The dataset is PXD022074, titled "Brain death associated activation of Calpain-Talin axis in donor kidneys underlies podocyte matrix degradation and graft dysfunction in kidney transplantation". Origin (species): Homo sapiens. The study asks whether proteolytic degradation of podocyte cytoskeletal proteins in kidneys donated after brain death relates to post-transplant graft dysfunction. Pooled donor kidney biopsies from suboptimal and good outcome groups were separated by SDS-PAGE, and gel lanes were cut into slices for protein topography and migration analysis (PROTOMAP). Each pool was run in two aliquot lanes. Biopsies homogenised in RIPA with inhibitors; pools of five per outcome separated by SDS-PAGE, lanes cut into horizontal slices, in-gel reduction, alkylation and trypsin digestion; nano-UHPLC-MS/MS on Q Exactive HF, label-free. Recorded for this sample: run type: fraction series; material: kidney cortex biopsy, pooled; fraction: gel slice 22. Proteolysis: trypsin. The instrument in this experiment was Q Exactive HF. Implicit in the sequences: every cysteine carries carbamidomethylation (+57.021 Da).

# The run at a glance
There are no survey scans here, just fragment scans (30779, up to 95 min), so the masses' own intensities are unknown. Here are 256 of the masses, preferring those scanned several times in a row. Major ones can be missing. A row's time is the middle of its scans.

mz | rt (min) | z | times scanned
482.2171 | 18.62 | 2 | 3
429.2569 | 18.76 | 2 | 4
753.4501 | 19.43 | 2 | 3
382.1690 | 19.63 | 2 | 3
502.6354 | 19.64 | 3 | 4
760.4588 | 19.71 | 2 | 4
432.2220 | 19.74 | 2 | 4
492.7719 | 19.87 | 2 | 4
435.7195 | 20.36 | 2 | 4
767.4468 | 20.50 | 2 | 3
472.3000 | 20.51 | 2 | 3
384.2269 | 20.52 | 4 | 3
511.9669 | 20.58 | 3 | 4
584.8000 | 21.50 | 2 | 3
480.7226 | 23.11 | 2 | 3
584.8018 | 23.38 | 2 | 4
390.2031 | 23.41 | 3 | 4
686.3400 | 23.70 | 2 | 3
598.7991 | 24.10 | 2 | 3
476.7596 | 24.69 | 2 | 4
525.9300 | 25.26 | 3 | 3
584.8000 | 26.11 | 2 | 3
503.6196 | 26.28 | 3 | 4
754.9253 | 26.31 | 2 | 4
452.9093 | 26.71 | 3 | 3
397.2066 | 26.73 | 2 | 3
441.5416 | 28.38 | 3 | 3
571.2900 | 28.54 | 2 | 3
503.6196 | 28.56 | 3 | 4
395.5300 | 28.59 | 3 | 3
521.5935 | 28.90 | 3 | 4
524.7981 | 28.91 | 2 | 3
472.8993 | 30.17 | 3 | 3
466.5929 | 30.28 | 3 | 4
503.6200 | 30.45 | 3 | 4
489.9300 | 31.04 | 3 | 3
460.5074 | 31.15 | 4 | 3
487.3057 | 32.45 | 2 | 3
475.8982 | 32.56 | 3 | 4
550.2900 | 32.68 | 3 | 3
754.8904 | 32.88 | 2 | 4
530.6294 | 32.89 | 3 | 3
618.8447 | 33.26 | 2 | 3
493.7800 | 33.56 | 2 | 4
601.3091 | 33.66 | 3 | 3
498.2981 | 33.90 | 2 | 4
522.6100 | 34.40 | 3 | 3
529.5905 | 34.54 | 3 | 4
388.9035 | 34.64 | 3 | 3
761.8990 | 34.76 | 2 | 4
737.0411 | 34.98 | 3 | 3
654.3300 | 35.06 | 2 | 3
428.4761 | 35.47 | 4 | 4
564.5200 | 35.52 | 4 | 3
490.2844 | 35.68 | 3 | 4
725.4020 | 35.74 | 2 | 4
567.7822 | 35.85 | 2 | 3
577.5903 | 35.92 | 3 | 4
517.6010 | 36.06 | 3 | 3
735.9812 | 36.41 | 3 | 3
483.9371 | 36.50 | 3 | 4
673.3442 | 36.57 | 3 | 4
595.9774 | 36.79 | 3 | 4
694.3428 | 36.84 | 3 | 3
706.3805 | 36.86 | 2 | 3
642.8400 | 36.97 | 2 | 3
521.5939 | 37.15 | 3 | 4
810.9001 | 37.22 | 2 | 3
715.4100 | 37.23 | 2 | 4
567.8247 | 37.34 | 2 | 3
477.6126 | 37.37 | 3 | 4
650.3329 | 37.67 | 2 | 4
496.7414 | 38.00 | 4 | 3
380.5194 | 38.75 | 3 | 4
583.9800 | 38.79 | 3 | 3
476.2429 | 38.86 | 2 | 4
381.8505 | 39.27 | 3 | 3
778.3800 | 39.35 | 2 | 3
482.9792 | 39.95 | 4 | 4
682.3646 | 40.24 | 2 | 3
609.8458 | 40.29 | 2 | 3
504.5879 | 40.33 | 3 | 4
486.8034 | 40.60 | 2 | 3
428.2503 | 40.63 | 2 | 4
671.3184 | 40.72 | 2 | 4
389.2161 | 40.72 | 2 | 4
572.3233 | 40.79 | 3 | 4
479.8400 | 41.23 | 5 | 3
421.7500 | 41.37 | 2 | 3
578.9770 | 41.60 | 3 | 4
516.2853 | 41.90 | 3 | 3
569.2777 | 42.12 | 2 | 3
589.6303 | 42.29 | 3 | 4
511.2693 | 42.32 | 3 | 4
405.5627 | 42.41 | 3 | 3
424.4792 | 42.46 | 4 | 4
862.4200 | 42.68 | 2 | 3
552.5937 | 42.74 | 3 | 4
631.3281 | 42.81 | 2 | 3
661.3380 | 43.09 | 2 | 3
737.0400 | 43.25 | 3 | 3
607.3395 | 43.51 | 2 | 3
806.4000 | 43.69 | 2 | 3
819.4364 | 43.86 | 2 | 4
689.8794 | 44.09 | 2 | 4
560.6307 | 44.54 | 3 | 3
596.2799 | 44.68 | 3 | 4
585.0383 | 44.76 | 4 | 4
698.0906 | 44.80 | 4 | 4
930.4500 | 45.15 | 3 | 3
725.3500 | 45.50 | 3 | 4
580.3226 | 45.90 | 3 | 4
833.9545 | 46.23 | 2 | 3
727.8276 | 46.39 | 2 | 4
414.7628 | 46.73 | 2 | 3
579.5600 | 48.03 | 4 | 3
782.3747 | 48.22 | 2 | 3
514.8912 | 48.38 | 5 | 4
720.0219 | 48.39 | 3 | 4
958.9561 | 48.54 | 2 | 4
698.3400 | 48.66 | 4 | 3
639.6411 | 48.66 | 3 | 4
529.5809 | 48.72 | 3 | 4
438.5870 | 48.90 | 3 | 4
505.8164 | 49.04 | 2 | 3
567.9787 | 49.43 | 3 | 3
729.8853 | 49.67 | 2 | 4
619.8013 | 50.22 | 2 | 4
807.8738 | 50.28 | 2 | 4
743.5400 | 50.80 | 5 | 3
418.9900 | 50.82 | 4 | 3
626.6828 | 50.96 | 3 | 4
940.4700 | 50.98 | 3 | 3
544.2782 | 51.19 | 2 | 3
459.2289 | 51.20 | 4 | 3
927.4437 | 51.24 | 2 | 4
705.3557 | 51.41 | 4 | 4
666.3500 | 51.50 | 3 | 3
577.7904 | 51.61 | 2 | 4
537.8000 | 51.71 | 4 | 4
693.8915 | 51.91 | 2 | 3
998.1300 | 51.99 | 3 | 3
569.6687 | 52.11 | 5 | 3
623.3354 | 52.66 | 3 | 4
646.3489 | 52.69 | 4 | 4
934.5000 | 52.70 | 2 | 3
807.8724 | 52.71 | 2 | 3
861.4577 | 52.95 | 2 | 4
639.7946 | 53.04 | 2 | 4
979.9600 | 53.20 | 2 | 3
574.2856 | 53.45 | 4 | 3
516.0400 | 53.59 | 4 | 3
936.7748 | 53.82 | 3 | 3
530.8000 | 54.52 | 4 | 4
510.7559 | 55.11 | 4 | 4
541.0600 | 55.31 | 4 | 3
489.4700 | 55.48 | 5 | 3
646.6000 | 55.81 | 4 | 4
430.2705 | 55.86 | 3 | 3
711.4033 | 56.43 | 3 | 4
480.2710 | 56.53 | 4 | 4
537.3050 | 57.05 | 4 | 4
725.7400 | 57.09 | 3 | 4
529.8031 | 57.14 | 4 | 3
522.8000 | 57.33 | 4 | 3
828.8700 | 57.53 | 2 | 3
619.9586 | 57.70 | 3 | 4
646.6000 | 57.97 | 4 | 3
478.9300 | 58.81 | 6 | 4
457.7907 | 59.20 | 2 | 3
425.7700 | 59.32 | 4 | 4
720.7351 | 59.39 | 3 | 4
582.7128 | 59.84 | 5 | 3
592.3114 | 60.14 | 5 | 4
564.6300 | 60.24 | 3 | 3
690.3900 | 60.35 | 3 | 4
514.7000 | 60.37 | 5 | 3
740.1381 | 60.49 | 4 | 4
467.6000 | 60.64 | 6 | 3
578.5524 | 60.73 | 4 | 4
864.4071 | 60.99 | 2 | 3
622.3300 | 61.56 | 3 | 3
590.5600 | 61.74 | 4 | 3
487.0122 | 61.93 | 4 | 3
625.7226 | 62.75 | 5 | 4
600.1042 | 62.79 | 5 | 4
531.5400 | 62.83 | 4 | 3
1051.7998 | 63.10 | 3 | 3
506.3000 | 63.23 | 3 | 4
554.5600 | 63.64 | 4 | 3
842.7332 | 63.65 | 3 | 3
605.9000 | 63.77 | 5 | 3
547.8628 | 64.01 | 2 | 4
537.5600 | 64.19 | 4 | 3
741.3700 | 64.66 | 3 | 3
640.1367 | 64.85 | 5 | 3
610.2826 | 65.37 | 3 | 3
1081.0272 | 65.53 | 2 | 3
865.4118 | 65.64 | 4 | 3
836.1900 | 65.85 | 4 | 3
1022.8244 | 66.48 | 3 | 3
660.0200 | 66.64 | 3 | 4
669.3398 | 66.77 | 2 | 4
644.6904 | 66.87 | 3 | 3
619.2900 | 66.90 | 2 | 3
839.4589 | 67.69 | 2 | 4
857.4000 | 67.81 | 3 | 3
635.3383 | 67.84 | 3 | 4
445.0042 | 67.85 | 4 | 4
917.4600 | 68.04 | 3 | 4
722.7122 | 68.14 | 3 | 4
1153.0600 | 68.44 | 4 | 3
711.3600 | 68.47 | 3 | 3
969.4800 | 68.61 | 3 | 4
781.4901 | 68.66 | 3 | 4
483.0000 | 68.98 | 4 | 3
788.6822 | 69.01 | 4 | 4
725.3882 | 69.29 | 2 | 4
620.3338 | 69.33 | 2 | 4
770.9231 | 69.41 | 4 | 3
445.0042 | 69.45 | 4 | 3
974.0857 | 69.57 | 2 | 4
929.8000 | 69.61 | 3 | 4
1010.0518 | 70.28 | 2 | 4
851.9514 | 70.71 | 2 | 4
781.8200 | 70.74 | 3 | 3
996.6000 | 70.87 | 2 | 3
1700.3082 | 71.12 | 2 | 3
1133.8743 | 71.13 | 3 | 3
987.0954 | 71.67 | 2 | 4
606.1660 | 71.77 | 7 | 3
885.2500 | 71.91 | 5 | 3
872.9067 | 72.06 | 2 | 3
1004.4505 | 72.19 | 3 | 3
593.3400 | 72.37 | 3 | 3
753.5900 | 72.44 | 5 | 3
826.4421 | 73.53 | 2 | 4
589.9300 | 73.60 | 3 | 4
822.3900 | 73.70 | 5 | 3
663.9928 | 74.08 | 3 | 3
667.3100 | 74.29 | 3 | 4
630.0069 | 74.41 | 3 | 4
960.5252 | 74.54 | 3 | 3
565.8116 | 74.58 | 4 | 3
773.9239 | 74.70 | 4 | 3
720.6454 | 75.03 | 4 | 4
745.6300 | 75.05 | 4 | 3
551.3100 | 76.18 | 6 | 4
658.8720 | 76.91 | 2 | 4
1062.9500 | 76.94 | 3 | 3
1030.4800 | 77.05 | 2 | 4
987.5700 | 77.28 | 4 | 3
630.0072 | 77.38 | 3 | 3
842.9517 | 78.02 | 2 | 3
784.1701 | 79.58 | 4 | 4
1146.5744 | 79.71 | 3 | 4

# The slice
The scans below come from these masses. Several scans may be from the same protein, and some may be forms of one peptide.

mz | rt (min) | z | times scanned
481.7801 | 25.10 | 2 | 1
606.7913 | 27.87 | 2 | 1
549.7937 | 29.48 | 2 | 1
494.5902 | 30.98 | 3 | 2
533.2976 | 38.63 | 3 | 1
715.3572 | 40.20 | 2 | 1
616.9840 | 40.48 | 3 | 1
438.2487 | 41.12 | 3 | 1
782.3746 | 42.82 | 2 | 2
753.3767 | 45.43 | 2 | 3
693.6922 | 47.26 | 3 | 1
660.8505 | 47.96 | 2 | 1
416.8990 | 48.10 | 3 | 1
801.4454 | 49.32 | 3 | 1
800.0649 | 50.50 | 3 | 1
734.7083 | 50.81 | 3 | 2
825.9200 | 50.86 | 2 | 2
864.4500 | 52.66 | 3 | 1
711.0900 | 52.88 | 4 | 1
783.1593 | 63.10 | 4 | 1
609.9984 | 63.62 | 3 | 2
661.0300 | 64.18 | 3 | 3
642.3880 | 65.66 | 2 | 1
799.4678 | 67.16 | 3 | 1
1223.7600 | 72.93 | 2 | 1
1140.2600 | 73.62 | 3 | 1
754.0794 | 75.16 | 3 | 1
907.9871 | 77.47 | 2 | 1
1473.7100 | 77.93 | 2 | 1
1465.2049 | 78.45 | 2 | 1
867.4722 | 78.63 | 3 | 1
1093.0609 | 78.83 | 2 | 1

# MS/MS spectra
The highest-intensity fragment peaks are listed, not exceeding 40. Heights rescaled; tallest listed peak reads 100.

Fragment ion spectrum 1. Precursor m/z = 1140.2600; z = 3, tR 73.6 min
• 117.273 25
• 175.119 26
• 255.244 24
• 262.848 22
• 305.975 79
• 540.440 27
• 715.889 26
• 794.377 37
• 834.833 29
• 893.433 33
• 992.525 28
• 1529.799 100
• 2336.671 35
Peaks accounted for: y1 +R at 175.119, y8 at 893.433, y9 +V at 992.525, y14 at 1529.799, b14-18(2+) at 715.889
Candidates, best first:
1) KLVYPPGFM(+15.99)GLAASLYYPQQAIVFAQVSGER selected as M+2	long shot, 35%
2) KLVYPP(+15.99)GFMGLAASLYYPQQAIVFAQVSGER selected as M+2	long shot, 20%
3) other	toss-up, 45%
Too few site-determining ions to place the modification firmly.
Source protein: MICOS complex subunit MIC26 (APOO, Q9BUR5), if the peptide is right

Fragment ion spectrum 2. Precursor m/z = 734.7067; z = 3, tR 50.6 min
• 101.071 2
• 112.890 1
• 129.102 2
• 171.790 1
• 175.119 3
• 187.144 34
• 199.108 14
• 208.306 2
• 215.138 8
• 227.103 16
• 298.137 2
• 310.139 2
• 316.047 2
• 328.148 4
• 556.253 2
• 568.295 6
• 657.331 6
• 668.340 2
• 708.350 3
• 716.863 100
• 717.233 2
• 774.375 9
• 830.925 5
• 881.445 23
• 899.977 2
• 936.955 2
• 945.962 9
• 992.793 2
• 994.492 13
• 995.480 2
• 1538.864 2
Peaks accounted for: y1 +R at 175.119, y9(2+) at 568.295, y11(2+) +AE at 668.340, y12(2+) +P at 716.863, y13(2+) +D at 774.375, y14(2+) +L at 830.925, y15(2+) +T at 881.445, y16(2+) +E at 945.962, y17(2+) +P at 994.492, b2 +TL at 215.138, y12-17(2+) at 708.350, y16-18(2+) at 936.955, a2 at 187.144, internal-PE-28 at 199.108, internal-PE at 227.103, internal-PAE at 298.137, internal-PET-18 at 310.139, internal-PET at 328.148
Candidates, best first:
1) TLPETLDPAEYNISPETRR	near certain, 99%
Source protein: NADH dehydrogenase [ubiquinone] 1 beta subcomplex subunit 4 (NDUFB4, O95168)

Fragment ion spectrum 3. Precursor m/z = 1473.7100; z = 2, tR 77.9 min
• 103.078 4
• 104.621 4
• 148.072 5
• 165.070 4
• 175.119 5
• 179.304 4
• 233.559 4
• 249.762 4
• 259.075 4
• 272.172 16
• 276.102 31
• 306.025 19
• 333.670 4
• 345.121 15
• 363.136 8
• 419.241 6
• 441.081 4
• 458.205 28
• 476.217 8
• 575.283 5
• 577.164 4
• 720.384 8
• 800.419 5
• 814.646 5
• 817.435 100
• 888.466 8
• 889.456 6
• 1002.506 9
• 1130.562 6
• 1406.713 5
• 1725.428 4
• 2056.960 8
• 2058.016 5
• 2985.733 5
Peaks accounted for: y1 +R at 175.119, y2 +P at 272.172, y3 +F at 419.241, y6 +PGF at 720.384, y7 +P at 817.435, y8 +A at 888.466, y9 +N at 1002.506, y10 +Q at 1130.562, y12 +YL at 1406.713, y18 at 2056.960, b2 +M(+15.99)Q at 276.102, b3 +S at 363.136, b4 +L at 476.217, b5 +V at 575.283, y7-17 at 800.419, b2-17 at 259.075, b3-18 at 345.121, b4-18 at 458.205
Candidates, best first:
1) M(+15.99)QSLVQWGLDSYDYLQNAPPGFFPR selected as M+1	near certain, 98%
Source protein: MICOS complex subunit MIC26 (APOO, Q9BUR5)

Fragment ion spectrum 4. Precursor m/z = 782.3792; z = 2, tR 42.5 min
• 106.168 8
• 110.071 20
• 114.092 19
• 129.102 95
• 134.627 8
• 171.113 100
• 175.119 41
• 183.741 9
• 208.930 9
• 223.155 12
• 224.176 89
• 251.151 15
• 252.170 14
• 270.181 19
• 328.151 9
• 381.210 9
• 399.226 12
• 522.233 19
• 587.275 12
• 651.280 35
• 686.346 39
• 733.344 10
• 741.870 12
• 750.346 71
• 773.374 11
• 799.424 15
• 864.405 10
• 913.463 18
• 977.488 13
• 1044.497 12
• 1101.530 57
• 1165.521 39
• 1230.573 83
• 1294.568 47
Peaks accounted for: y1 +R at 175.119, y4 +AM(+15.99)E at 522.233, y5 +E at 651.280, y6 +V at 750.346, y8 +NI at 977.488, y10 +GM at 1165.521, y11 +E at 1294.568, b2 +(+42.01)-VK at 270.181, b3 +E at 399.226, b5 +GM at 587.275, y6-64 at 686.346, y7-64 at 799.424, y10-64 at 1101.530, y11-64 at 1230.573, b2-18 at 252.170, b3-18 at 381.210, a1 at 114.092, parent-18(2+) at 773.374
Candidates, best first:
1) (+42.01)-VKEGMNIVEAM(+15.99)ER	very likely, 85%
2) other	long shot, 15%
Source protein: Peptidyl-prolyl cis-trans isomerase A (PPIA, P62937)

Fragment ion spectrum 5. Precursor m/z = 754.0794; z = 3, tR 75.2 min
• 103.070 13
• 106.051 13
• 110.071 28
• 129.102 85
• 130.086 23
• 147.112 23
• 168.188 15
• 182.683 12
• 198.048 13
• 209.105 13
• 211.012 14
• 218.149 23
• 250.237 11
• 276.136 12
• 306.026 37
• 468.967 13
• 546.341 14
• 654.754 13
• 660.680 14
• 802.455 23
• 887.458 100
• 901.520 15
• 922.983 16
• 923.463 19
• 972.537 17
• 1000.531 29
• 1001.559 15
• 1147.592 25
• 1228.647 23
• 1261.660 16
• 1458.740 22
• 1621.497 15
Peaks accounted for: y1 +K at 147.112, y2 +A at 218.149, y7 at 802.455, y8 +V at 901.520, y10 +DM at 1147.592, b4 at 546.341, b7 +PDE at 887.458, b8 +I at 1000.531, b10 +ID at 1228.647, b12 +MV at 1458.740, b15(2+) +KEE at 922.983, y1-18 at 129.102, y1-17 at 130.086, a8 at 972.537
Candidates, best first:
1) YLRIPDEIIDMVKEEVVAK	near certain, 99%
Source protein: U6 snRNA-associated Sm-like protein LSm4 (LSM4, Q9Y4Z0)

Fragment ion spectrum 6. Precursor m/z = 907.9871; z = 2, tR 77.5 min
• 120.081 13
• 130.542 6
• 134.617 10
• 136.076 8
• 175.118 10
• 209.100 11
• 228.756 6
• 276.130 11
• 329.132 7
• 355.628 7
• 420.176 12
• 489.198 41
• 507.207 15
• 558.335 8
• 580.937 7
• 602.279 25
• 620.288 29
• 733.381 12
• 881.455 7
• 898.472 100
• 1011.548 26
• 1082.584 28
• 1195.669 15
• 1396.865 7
Peaks accounted for: y1 +R at 175.118, y5 at 558.335, y8 +PQD at 898.472, y9 +L at 1011.548, y10 +A at 1082.584, y11 +L at 1195.669, b3 +(+42.01)-VYD at 420.176, b4 +S at 507.207, b5 +L at 620.288, b6 +L at 733.381, y8-17 at 881.455, b4-18 at 489.198, b5-18 at 602.279, imm(Y) at 136.076
Candidates, best first:
1) (+42.01)-VYDSLLALPQDLQAAR	very likely, 90%
Source protein: Claudin-3 (CLDN3, O15551) (or a close relative)

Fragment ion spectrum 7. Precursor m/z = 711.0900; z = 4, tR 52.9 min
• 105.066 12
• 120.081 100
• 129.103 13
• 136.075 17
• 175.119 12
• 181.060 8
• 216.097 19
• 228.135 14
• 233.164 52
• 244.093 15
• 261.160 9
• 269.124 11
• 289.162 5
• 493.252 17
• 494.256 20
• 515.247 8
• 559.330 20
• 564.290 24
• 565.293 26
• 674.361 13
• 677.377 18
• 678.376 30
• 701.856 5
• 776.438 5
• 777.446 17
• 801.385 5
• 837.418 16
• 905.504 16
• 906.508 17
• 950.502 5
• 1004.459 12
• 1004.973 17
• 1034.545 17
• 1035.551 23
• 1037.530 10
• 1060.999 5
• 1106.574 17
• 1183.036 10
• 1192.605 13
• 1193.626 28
Peaks accounted for: y1 +R at 175.119, y4 +KQQ at 559.330, y5 +D at 674.361, y6 +Y at 837.418, y7 +L at 950.502, y8 +S at 1037.530, y12(2+) at 801.385, y15(2+) +NEY at 1004.459, y16(2+) +I at 1060.999, b2 +FL at 261.160, a2 at 233.164, imm(F) at 120.081, imm(Y) at 136.075
Candidates, best first:
1) FLSQDQINEYKECFSLYDKQQR selected as M+2	likely, 65%
2) FLSQDQ(+0.98)INEYKECFSLYDKQQR selected as M+1	long shot, 20%
3) other	long shot, 15%
The 1 Da shift has two readings: isotope or deamidation.
Source protein: Calmodulin-like protein 4 (CALML4, Q96GE6)

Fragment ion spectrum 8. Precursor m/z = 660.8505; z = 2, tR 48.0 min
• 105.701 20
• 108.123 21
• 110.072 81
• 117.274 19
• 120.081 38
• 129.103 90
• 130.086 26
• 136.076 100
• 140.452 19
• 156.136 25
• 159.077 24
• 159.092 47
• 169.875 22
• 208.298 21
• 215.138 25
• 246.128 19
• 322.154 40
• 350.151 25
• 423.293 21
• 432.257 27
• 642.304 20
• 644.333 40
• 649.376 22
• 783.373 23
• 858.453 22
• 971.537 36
Peaks accounted for: y3 +KER at 432.257, y5 +PD at 644.333, y7 +TL at 858.453, y8 +I at 971.537, b2 +WY at 350.151, a2 at 322.154, imm(Y) at 136.076, imm(W) at 159.092
Candidates, best first:
1) WYITLPDKER	very likely, 90%
Source protein: Isoform 4 of AP-1 complex subunit sigma-3 (AP1S3, Q96PC3-4) (or a close relative)

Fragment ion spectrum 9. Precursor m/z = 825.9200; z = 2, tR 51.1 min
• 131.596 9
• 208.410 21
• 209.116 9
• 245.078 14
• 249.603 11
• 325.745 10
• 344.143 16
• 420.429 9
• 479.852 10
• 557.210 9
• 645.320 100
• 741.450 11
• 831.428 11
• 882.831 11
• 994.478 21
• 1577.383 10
Peaks accounted for: y6 at 645.320, y8 +SV at 831.428, y9 +Y at 994.478, b3 +VDE at 344.143, internal-DE at 245.078
Candidates, best first:
1) VDELSLYSVPEGQSK	very likely, 90%
Source protein: MICOS complex subunit MIC26 (APOO, Q9BUR5)

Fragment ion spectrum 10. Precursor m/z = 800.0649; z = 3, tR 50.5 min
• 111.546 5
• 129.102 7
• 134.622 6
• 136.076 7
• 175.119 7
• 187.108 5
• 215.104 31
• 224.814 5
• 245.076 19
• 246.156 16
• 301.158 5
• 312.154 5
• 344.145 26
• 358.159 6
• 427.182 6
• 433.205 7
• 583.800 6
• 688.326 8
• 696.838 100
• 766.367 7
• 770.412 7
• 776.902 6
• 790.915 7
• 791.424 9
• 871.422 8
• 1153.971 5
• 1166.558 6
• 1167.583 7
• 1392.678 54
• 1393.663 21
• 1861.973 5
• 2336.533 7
Peaks accounted for: y1 +R at 175.119, y2 +A at 246.156, y6 at 766.367, y10 at 1166.558, y10(2+) at 583.800, y12 +PE at 1392.678, y12(2+) at 696.838, y15(2+) +YSV at 871.422, b2 +VD at 215.104, b3 +E at 344.145, y12-17(2+) at 688.326, a2 at 187.108, internal-DE at 245.076, internal-DEL at 358.159, imm(Y) at 136.076
Candidates, best first:
1) VDELSLYSVPEGQSKYVEEAR	very likely, 90%
Source protein: MICOS complex subunit MIC26 (APOO, Q9BUR5)

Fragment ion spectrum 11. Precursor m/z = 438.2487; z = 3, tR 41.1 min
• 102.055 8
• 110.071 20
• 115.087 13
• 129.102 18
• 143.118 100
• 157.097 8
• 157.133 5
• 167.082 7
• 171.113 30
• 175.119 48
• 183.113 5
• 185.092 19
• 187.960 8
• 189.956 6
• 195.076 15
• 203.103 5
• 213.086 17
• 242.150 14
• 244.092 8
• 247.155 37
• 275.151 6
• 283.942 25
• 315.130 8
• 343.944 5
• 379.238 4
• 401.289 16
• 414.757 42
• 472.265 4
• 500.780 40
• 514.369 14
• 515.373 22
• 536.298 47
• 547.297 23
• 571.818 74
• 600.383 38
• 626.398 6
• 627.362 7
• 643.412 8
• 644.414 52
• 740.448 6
Peaks accounted for: y1 +R at 175.119, y6(2+) at 379.238, y7(2+) +A at 414.757, y8(2+) +D at 472.265, y9(2+) +G at 500.780, y10(2+) +A at 536.298, y11(2+) +A at 571.818, b2 +GL at 171.113, b3 +A at 242.150, y5-17 at 627.362, y6-17 at 740.448, a2 at 143.118, internal-AGD at 244.092, internal-AAGD at 315.130, imm(E) at 102.055
Candidates, best first:
1) GLAAGDAIAEIRR	near certain, 99%
Source protein: Dual specificity protein phosphatase 23 (DUSP23, Q9BVJ7)

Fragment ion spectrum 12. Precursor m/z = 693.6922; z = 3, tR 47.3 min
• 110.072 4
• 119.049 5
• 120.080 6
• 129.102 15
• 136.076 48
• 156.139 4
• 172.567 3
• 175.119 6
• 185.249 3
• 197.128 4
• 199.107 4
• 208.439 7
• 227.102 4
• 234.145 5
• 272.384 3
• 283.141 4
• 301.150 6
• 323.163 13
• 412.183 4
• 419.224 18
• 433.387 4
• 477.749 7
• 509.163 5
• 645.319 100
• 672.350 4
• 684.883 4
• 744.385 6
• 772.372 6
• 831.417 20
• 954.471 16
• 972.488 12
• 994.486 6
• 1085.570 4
Compared with scan 9, this peptide measures about 428.23 Da heavier. Shared peaks include scan 9's y6, y8 and y9. Shifted by that mass: that scan's b3 to 772.372 (b7 here).
Peaks accounted for: y2 +SK at 234.145, y4 +GQ at 419.224, y6 +PE at 645.319, y6(2+) at 323.163, y7 +V at 744.385, y8 +S at 831.417, y9 +Y at 994.486, b3 +NSV at 301.150, b7 at 772.372, b9 +LS at 972.488, b10 +L at 1085.570, y1-18 at 129.102, b3-18 at 283.141, b9-18(2+) at 477.749, internal-VP at 197.128, internal-PE-28 at 199.107, internal-PE at 227.102, internal-PEGQ at 412.183, imm(Y) at 136.076
Candidates, best first:
1) NSVKVDELSLYSVPEGQSK	near certain, 99%
Source protein: MICOS complex subunit MIC26 (APOO, Q9BUR5)

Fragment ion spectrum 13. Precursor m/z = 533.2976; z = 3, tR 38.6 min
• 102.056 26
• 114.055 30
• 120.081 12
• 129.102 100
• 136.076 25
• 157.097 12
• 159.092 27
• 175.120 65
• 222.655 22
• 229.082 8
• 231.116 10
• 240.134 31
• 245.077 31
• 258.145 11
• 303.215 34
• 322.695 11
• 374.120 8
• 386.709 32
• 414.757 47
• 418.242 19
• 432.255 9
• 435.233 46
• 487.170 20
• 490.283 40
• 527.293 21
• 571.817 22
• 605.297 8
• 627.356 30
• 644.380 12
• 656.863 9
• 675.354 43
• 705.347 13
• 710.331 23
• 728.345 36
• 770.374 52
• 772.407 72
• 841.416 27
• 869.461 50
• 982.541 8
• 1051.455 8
Relative to scan 11, the neutral mass is about 285.15 Da heavier. Shared peaks include that scan's y1, y7(2+) and y11(2+). Shifted by that mass: that scan's b3 to 527.293 (b5 here).
Peaks accounted for: y1 +R at 175.120, y3(2+) +IR at 222.655, y5 +AE at 644.380, y5(2+) at 322.695, y7(2+) +AI at 414.757, y11(2+) at 571.817, y13(2+) +GL at 656.863, y14(3+) +R at 490.283, b5 at 527.293, b8 +AGD at 770.374, b9 +A at 841.416, y5-17 at 627.356, y9-18 at 982.541, a1 at 102.056
Candidates, best first:
1) ERGLAAGDAIAEIRR	near certain, 99%
Source protein: Dual specificity protein phosphatase 23 (DUSP23, Q9BVJ7)

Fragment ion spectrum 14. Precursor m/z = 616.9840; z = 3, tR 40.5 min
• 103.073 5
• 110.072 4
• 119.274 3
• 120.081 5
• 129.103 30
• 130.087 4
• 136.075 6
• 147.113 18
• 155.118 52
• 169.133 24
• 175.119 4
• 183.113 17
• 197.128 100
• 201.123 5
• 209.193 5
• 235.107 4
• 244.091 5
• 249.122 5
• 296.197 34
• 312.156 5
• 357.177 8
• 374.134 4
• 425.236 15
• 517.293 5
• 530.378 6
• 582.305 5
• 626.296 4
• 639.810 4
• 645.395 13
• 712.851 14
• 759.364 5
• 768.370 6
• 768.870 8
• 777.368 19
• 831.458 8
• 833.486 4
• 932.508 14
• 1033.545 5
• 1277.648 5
Peaks accounted for: y1 +K at 147.113, y4 +RKV at 530.378, y5 +D at 645.395, y7 +AD at 831.458, y8 +T at 932.508, y9 +T at 1033.545, y9(2+) at 517.293, y11 +DE at 1277.648, y12(2+) +F at 712.851, y13(2+) +E at 777.368, b2 +(+26.02)-LG at 197.128, b3 +V at 296.197, b4 +E at 425.236, y1-18 at 129.103, y1-17 at 130.087, y13-18(2+) at 768.370, y13-17(2+) at 768.870, a2 at 169.133, imm(F) at 120.081
Candidates, best first:
1) (+26.02)-LGVEFDETTADDRKVK	very likely, 90%
Source protein: Fatty acid-binding protein, heart (FABP3, P05413)

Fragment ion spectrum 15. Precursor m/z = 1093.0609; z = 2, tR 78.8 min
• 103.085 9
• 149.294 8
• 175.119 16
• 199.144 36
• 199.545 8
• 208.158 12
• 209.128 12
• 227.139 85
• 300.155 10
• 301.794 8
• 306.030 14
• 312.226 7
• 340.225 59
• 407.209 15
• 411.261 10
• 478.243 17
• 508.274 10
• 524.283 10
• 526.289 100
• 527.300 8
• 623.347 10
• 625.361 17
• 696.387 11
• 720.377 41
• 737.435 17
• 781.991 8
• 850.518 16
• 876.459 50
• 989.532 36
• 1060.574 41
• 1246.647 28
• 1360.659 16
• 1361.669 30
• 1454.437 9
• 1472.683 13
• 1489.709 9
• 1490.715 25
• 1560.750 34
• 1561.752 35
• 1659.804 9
Peaks accounted for: y1 +R at 175.119, y3 +TM at 407.209, y4 +A at 478.243, y6 +LE at 720.377, y8 +GV at 876.459, y9 +L at 989.532, y10 +A at 1060.574, y12 +GE at 1246.647, y14 +EN at 1489.709, y15 +A at 1560.750, y16 +V at 1659.804, b2 +(+42.01)-AL at 227.139, b3 +L at 340.225, b4 +A at 411.261, b5 +D at 526.289, b6 +V at 625.361, b7 +A at 696.387, y14-17 at 1472.683, b2-18 at 209.128, b5-18 at 508.274, a2 at 199.144, a3 at 312.226, internal-LAD at 300.155, y15 iso1 at 1561.752
Candidates, best first:
1) (+42.01)-ALLADVAENGEALGVLEATMR	very likely, 85%
2) other	long shot, 15%
Source protein: Protein amnionless (AMN, Q9BXJ7)

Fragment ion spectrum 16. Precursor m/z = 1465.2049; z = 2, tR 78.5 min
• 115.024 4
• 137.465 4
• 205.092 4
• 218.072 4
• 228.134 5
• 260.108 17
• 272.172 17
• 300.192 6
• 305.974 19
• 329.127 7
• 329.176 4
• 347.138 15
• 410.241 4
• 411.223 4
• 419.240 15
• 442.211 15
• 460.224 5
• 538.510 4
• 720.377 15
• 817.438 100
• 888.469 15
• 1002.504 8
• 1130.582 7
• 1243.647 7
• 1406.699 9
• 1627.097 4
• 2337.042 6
Peaks accounted for: y2 +PR at 272.172, y3 +F at 419.240, y6 +PGF at 720.377, y7 +P at 817.438, y8 +A at 888.469, y9 +N at 1002.504, y10 +Q at 1130.582, y11 +L at 1243.647, y12 +Y at 1406.699, b2 +MQ at 260.108, b3 +S at 347.138, b4 +L at 460.224, b3-18 at 329.127, b4-18 at 442.211, internal-VQ at 228.134, internal-SLV at 300.192
Candidates, best first:
1) MQSLVQWGLDSYDYLQNAPPGFFPR	near certain, 99%
Source protein: MICOS complex subunit MIC26 (APOO, Q9BUR5)

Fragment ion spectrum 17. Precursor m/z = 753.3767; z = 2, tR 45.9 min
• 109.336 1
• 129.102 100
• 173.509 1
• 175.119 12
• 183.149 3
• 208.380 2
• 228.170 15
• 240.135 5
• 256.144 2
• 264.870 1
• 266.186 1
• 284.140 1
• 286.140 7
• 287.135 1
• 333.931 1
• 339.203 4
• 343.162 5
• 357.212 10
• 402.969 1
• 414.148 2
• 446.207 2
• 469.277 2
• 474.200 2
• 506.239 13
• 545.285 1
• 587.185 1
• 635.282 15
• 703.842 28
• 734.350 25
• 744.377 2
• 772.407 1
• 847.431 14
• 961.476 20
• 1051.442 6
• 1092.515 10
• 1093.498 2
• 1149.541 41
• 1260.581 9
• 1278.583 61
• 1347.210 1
Peaks accounted for: y1 +R at 175.119, y4 +AME at 506.239, y5 +E at 635.282, y6 +V at 734.350, y7 +I at 847.431, y8 +N at 961.476, y9 +M at 1092.515, y10 +G at 1149.541, y11 +E at 1278.583, y12(2+) +K at 703.842, b2 +VK at 228.170, b3 +E at 357.212, b7 at 772.407, y2-17 at 287.135, y11-18 at 1260.581, b3-18 at 339.203, parent-18(2+) at 744.377, internal-KEGM at 446.207
Candidates, best first:
1) VKEGMNIVEAMER	near certain, 99%
Source protein: Peptidyl-prolyl cis-trans isomerase A (PPIA, P62937)

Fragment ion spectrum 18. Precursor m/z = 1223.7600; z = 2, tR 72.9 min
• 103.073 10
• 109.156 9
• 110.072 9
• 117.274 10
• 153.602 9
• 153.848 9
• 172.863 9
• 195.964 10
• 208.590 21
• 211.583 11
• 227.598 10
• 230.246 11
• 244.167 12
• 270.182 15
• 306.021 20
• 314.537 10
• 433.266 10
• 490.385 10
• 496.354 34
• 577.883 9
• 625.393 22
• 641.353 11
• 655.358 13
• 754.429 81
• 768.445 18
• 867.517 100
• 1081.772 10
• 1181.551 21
Peaks accounted for: nothing assigned
Candidates, best first: unidentified

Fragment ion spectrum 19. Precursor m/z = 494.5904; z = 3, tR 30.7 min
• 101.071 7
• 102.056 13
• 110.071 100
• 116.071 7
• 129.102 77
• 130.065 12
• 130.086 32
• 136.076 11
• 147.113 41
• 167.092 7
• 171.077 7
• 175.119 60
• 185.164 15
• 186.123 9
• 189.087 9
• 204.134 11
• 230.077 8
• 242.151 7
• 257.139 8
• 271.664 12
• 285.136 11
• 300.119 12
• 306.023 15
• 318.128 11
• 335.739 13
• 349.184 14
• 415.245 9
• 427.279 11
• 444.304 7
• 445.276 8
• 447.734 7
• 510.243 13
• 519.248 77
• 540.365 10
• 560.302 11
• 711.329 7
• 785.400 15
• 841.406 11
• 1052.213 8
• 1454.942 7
Peaks accounted for: y1 +K at 147.113, y2 +G at 204.134, y4 +LQ at 445.276, y5 +D at 560.302, y6(2+) +H at 349.184, y8 +SG at 841.406, b7 at 785.400, b9(2+) +HD at 519.248, y1-18 at 129.102, y1-17 at 130.086, y2-18 at 186.123, b9-18(2+) at 510.243, internal-LQ at 242.151, imm(Q) at 101.071, imm(H) at 110.071
Candidates, best first:
1) LRNWASGHDLQGK	near certain, 99%
Source protein: NADH dehydrogenase [ubiquinone] 1 alpha subcomplex subunit 7 (NDUFA7, O95182)

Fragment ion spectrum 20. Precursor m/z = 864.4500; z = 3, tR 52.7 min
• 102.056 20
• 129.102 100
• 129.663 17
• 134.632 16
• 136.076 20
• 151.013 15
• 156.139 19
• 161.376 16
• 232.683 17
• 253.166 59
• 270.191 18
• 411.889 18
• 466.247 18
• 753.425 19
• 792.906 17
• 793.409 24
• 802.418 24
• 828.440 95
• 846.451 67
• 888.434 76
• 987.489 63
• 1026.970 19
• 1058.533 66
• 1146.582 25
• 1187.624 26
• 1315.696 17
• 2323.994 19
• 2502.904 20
Peaks accounted for: y3 +YQR at 466.247, y6 +FQF at 888.434, y7 +V at 987.489, y8 +A at 1058.533, y10 +EK at 1315.696, b2 +LR at 270.191, b7 at 753.425, b10 +TYE at 1146.582, b2-17 at 253.166, b14-18(2+) at 792.906, b14-17(2+) at 793.409, imm(E) at 102.056, imm(Y) at 136.076
Candidates, best first:
1) LRPGSIETYEQEKAVFQFYQR selected as M+2	very likely, 90%
Source protein: Dual specificity protein phosphatase 23 (DUSP23, Q9BVJ7)

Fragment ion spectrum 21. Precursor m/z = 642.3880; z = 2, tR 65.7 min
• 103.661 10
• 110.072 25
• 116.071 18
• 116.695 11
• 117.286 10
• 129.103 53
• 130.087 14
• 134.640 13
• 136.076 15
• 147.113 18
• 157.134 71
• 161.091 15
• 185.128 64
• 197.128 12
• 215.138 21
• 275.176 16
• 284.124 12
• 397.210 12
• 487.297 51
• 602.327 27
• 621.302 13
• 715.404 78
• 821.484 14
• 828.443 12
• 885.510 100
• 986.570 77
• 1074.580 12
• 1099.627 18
Peaks accounted for: y4 at 487.297, y5 +D at 602.327, y6 +L at 715.404, y8 +GL at 885.510, y9 +T at 986.570, y10 +L at 1099.627, b2 +AL at 185.128, a2 at 157.134, internal-LT-18 at 197.128, internal-LT at 215.138
Candidates, best first:
1) ALLTGLLDLQAR	near certain, 99%
Source protein: 4-aminobutyrate aminotransferase, mitochondrial (ABAT, P80404)

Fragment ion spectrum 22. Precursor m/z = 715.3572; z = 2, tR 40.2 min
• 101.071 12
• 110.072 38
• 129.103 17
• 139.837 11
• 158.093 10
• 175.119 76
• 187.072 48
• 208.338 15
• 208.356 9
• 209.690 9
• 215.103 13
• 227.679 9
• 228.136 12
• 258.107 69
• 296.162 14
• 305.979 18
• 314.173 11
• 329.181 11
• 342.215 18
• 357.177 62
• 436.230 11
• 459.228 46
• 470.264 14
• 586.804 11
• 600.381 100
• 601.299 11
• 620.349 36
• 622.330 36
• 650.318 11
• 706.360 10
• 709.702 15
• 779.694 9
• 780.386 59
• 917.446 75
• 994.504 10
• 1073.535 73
Peaks accounted for: y1 +R at 175.119, y4 +GFG at 436.230, y6 +AL at 620.349, y7 +C at 780.386, y8 +H at 917.446, y8(2+) at 459.228, y10 +GV at 1073.535, y11(2+) +V at 586.804, y12(2+) +A at 622.330, b2 +GE at 187.072, b3 +A at 258.107, b4 +V at 357.177, b7 +GVH at 650.318, y1-17 at 158.093, a4 at 329.181, parent-18(2+) at 706.360, internal-AVG at 228.136, imm(H) at 110.072
Candidates, best first:
1) GEAVGVHCALGFGR	near certain, 99%
Source protein: Dual specificity protein phosphatase 23 (DUSP23, Q9BVJ7)

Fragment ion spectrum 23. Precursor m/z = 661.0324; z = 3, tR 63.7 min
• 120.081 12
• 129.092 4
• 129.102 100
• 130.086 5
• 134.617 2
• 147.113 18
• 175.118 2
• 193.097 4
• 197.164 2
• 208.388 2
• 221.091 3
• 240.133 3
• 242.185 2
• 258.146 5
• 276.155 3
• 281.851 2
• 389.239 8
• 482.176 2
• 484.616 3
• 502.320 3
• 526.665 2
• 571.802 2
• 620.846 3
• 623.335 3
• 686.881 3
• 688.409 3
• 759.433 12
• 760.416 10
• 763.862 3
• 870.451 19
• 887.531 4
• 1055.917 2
Peaks accounted for: y1 +K at 147.113, y2 +E at 276.155, y3 +L at 389.239, y4 +L at 502.320, y5 +W at 688.409, y6 +A at 759.433, y7 +K at 887.531, y11(2+) at 686.881, y12(2+) +F at 760.416, y14(2+) +GY at 870.451, y15(3+) +K at 623.335, b2 +IK at 242.185, y1-18 at 129.102, y1-17 at 130.086, y2-18 at 258.146, y10-17(2+) at 620.846, internal-GY-28 at 193.097, internal-GY at 221.091, imm(F) at 120.081
Candidates, best first:
1) IKGYFDQELKAWLLEK	near certain, 99%
Source protein: Large ribosomal subunit protein mL49 (MRPL49, Q13405)

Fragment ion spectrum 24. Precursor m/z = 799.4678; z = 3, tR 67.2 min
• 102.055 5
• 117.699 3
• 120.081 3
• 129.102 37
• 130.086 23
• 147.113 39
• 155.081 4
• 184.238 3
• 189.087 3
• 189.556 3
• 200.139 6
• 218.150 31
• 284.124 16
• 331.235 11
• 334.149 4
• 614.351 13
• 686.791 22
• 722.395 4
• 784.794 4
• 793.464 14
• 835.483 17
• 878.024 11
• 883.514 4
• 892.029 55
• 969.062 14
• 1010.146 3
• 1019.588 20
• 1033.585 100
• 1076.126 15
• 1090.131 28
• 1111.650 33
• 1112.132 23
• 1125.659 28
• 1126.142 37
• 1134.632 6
Peaks accounted for: y1 +K at 147.113, y2 +A at 218.150, y3 +L at 331.235, y6 +PGE at 614.351, b2 +ST at 189.087, b13(2+) at 722.395, b15(2+) +LL at 835.483, b16(2+) +L at 892.029, b18(2+) +PG at 969.062, b19(2+) +E at 1033.585, b20(2+) +L at 1090.131, y1-18 at 129.102, y1-17 at 130.086, y2-18 at 200.139, b16-17(2+) at 883.514, parent-18(3+) at 793.464, internal-PG at 155.081, internal-PGE at 284.124, imm(E) at 102.055
Candidates, best first:
1) STITSREIQTAVRLLLPGELAK	likely, 70%
2) TTLTSREVQTAVRLLLPGELAK	long shot, 20%
More than one sequence is compatible with the scan.

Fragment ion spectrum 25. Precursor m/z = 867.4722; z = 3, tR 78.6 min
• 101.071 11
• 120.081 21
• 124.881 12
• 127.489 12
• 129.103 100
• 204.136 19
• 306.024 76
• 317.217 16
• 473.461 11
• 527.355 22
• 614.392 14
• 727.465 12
Peaks accounted for: y2 +GK at 204.136, y3 +L at 317.217, y5 +PL at 527.355, y6 +S at 614.392, y7 +L at 727.465, y1-18 at 129.103, imm(Q) at 101.071, imm(F) at 120.081
Candidates, best first:
1) KVEGDIWALQKDVEDFLSPLLGK	toss-up, 60%
2) other	toss-up, 40%
Source protein: Large ribosomal subunit protein mL49 (MRPL49, Q13405), if the peptide is right

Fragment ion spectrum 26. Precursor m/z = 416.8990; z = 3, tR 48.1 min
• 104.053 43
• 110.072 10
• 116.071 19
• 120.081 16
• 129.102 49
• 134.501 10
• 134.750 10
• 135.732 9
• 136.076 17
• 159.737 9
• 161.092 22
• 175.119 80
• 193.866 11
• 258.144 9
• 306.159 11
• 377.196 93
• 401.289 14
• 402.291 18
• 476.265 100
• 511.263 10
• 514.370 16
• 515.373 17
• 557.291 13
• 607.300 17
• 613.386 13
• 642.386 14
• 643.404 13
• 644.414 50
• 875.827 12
Peaks accounted for: y1 +R at 175.119, y2 +M at 306.159, y3 +A at 377.196, y4 +V at 476.265, y5 +M at 607.300, b6 at 642.386, imm(M) at 104.053
Candidates, best first:
1) IKATDLMVAMR	very likely, 95%
Source protein: Calmodulin-like protein 4 (CALML4, Q96GE6)

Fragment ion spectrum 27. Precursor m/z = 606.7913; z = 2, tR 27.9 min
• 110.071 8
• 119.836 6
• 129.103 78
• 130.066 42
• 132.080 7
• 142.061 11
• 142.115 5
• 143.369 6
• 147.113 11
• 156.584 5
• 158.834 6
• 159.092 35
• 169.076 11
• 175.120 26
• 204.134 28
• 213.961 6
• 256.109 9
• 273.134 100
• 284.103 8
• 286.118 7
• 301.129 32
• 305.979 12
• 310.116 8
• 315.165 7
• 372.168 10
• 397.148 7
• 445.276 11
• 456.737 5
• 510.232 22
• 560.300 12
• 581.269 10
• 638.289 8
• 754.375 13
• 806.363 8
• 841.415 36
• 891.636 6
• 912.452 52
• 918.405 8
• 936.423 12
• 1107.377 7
Compared with scan 19, this peptide measures about 269.18 Da lighter. Recurring here: that scan's y1, y2, y4, y5 and y8.
Peaks accounted for: y1 +K at 147.113, y2 +G at 204.134, y4 +LQ at 445.276, y5 +D at 560.300, y8 +SGH at 841.415, y9 +A at 912.452, b2 +NW at 301.129, b3 +A at 372.168, y1-18 at 129.103, y3-17 at 315.165, b2-17 at 284.103, a2 at 273.134, internal-GHD at 310.116, internal-SGHD at 397.148, imm(H) at 110.071, imm(W) at 159.092
Candidates, best first:
1) NWASGHDLQGK	near certain, 99%
Source protein: NADH dehydrogenase [ubiquinone] 1 alpha subcomplex subunit 7 (NDUFA7, O95182)

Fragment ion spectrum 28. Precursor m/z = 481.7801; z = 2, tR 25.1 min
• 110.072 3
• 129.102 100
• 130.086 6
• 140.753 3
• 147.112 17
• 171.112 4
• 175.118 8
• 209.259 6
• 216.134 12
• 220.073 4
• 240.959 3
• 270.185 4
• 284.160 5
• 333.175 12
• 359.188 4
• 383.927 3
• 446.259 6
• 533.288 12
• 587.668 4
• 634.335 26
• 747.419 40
Peaks accounted for: y1 +K at 147.112, y3 +GE at 333.175, y4 +L at 446.259, y5 +S at 533.288, y6 +T at 634.335, y7 +L at 747.419, b2 +SK at 216.134, y1-18 at 129.102, y1-17 at 130.086, internal-LG at 171.112, internal-TSLG at 359.188
Candidates, best first:
1) SKLTSLGEK	near certain, 99%
Source protein: Calmodulin-like protein 4 (CALML4, Q96GE6)

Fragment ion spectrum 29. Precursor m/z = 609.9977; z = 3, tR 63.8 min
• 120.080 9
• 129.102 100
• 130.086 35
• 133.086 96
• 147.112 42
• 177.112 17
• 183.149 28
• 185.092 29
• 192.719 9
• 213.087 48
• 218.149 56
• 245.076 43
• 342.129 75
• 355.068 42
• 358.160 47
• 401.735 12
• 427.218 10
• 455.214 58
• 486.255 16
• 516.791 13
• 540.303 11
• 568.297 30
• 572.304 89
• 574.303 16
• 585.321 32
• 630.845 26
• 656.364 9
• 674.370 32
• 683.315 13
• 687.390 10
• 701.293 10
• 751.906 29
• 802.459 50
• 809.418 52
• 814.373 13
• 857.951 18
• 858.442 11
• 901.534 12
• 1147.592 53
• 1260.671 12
Relative to scan 5, this peptide measures about 432.25 Da lighter. Shared peaks include scan 5's y1, y2, y7, y8 and y10. Shifted by that mass: scan 5's b7 to 455.214 (b4 here), b8 to 568.297 (b5 here).
Peaks accounted for: y1 +K at 147.112, y2 +A at 218.149, y6 at 674.370, y7 +K at 802.459, y7(2+) at 401.735, y8 +V at 901.534, y9(2+) +M at 516.791, y10 +D at 1147.592, y10(2+) at 574.303, y11 +I at 1260.671, y11(2+) at 630.845, y12(2+) +I at 687.390, y13(2+) +E at 751.906, y14(2+) +D at 809.418, y15(2+) +P at 857.951, y15(3+) at 572.304, b4 at 455.214, b5 +I at 568.297, y1-18 at 129.102, y1-17 at 130.086, y6-18 at 656.364, a2 at 183.149, a4 at 427.218, a5 at 540.303, internal-PD-28 at 185.092, internal-PD at 213.087, internal-DE at 245.076, internal-PDE at 342.129, internal-DEI at 358.160, internal-VKEE at 486.255
Candidates, best first:
1) IPDEIIDMVKEEVVAK	near certain, 99%
Source protein: U6 snRNA-associated Sm-like protein LSm4 (LSM4, Q9Y4Z0)

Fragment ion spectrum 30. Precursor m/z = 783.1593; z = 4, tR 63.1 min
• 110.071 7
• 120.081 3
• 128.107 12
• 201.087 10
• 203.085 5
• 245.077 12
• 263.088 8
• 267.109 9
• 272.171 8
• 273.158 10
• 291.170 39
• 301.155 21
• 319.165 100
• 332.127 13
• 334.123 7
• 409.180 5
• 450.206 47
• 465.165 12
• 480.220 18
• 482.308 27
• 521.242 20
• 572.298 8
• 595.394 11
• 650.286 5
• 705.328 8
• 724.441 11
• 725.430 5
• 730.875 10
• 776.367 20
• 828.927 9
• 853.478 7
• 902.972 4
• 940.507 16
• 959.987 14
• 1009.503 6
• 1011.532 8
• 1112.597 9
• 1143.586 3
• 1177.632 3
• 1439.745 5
Peaks accounted for: y2 +PR at 272.171, y4 +PL at 482.308, y5 +L at 595.394, y6 +E at 724.441, y7 +E at 853.478, y8 +S at 940.507, y9 +A at 1011.532, y10 +T at 1112.597, y21(2+) at 1177.632, b2 +HE at 267.109, b4 +AA at 409.180, b5 +A at 480.220, b8 +PAG at 705.328, b9 +A at 776.367, b15(2+) at 730.875, b17(2+) +PV at 828.927, b19(2+) +FD at 959.987, b20(2+) +V at 1009.503, imm(H) at 110.071, imm(F) at 120.081
Candidates, best first:
1) HEAAAPAGAPLGFRNPVFDVTASEELPLPR	near certain, 99%
Source protein: Protein amnionless (AMN, Q9BXJ7)

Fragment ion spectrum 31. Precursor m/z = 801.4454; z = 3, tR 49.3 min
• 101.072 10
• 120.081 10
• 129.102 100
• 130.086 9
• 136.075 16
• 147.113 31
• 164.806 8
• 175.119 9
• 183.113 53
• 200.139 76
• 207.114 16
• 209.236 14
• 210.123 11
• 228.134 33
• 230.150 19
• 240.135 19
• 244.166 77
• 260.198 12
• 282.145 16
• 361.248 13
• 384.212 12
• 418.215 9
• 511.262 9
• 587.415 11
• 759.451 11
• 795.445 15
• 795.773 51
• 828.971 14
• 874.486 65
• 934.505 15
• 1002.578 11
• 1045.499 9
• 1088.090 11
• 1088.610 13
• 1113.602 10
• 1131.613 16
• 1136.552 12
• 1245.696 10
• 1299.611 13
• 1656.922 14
Peaks accounted for: y1 +K at 147.113, y2 +L at 260.198, y3 +T at 361.248, y5 +IL at 587.415, y7 +GD at 759.451, y8 +N(+0.98) at 874.486, y9 +K at 1002.578, y10 +E at 1131.613, y15 at 1656.922, y15(2+) at 828.971, y20(2+) at 1088.090, b2 +QV at 228.134, y1-18 at 129.102, y1-17 at 130.086, y10-18 at 1113.602, b2-18 at 210.123, b3-17 at 282.145, a1 at 101.072, a2 at 200.139, parent-18(3+) at 795.445, parent-17(3+) at 795.773, internal-TK at 230.150
Candidates, best first:
1) QVASMTKPTTIIEKN(+0.98)GDILTLK	very likely, 90%
Source protein: Fatty acid-binding protein, heart (FABP3, P05413)

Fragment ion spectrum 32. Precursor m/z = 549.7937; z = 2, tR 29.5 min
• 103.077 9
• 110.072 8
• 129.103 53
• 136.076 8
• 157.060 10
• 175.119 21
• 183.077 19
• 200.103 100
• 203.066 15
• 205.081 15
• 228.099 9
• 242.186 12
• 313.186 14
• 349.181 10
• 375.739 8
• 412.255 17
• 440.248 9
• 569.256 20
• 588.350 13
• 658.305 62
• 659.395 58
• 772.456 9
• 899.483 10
Peaks accounted for: y2 +DA at 205.081, y7 at 658.305, y9 +LK at 899.483, b2 +AQ at 200.103, b3 +L at 313.186, b2-17 at 183.077, internal-SD at 203.066, internal-LK at 242.186, internal-PPATSD at 569.256
Candidates, best first:
1) AQLKPPATSDA	likely, 80%
2) other	long shot, 20%
Source protein: Integrin alpha-5 (ITGA5, P08648), if the peptide is right

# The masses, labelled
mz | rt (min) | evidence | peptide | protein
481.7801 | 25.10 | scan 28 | SKLTSLGEK | CALML4
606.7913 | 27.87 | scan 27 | NWASGHDLQGK | NDUFA7
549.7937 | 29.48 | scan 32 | AQLKPPATSDA (uncertain) | ITGA5, if the peptide is right
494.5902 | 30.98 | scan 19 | LRNWASGHDLQGK | NDUFA7
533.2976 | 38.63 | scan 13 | ERGLAAGDAIAEIRR | DUSP23
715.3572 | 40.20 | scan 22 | GEAVGVHCALGFGR | DUSP23
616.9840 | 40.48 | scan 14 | (+26.02)-LGVEFDETTADDRKVK | FABP3
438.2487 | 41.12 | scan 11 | GLAAGDAIAEIRR | DUSP23
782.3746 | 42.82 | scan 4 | (+42.01)-VKEGMNIVEAM(+15.99)ER | PPIA
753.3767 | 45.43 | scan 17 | VKEGMNIVEAMER | PPIA
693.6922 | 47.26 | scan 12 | NSVKVDELSLYSVPEGQSK | APOO
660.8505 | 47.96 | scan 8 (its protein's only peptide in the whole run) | WYITLPDKER | AP1S3 (or a close relative) (rests on one peptide)
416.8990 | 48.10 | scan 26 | IKATDLMVAMR | CALML4
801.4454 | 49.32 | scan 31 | QVASMTKPTTIIEKN(+0.98)GDILTLK | FABP3
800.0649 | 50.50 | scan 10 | VDELSLYSVPEGQSKYVEEAR | APOO
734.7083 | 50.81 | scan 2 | TLPETLDPAEYNISPETRR | NDUFB4
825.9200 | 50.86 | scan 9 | VDELSLYSVPEGQSK | APOO
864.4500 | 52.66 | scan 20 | LRPGSIETYEQEKAVFQFYQR selected as M+2 | DUSP23
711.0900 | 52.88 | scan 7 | FLSQDQINEYKECFSLYDKQQR selected as M+2 (uncertain) | CALML4
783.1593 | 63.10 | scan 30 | HEAAAPAGAPLGFRNPVFDVTASEELPLPR | AMN
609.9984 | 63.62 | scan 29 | IPDEIIDMVKEEVVAK | LSM4
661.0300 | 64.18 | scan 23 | IKGYFDQELKAWLLEK | MRPL49
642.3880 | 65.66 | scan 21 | ALLTGLLDLQAR | ABAT
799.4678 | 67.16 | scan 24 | STITSREIQTAVRLLLPGELAK (uncertain) | -
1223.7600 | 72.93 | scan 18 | no label | -
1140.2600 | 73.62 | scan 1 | KLVYPPGFM(+15.99)GLAASLYYPQQAIVFAQVSGER selected as M+2 (only a guess) | APOO, if the peptide is right
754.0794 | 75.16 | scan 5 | YLRIPDEIIDMVKEEVVAK | LSM4
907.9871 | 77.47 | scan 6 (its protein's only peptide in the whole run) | (+42.01)-VYDSLLALPQDLQAAR | CLDN3 (or a close relative) (rests on one peptide)
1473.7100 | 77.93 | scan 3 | M(+15.99)QSLVQWGLDSYDYLQNAPPGFFPR selected as M+1 | APOO
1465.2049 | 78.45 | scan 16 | MQSLVQWGLDSYDYLQNAPPGFFPR | APOO
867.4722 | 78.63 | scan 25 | KVEGDIWALQKDVEDFLSPLLGK (uncertain) | MRPL49, if the peptide is right
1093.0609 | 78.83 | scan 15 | (+42.01)-ALLADVAENGEALGVLEATMR | AMN

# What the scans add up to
- Scans 3, 9, 10, 12 and 16: 4 peptides of MICOS complex subunit MIC26 (APOO, Q9BUR5). These scans cover residues 33-57 and 89-113 of its 198 residues. Scan 1 may belong here too.
- Scans 5 and 29: 2 peptides of U6 snRNA-associated Sm-like protein LSm4 (LSM4, Q9Y4Z0). These scans cover residues 68-86 of its 139 residues.
- Scans 7, 26 and 28: 3 peptides of Calmodulin-like protein 4 (CALML4, Q96GE6). These scans cover residues 47-68, 71-81 and 151-159 of its 196 residues.
- Scans 11, 13, 20 and 22: 4 peptides of Dual specificity protein phosphatase 23 (DUSP23, Q9BVJ7). These scans cover residues 88-101 and 113-148 of its 150 residues.
- Scans 14 and 31: 2 peptides of Fatty acid-binding protein, heart (FABP3, P05413). These scans cover residues 32-53 and 67-82 of its 133 residues.
- Scans 15 and 30: 2 peptides of Protein amnionless (AMN, Q9BXJ7). These scans cover residues 327-347 and 394-423 of its 453 residues.
- Scans 19 and 27: 2 peptides of NADH dehydrogenase [ubiquinone] 1 alpha subcomplex subunit 7 (NDUFA7, O95182). These scans cover residues 11-23 of its 113 residues.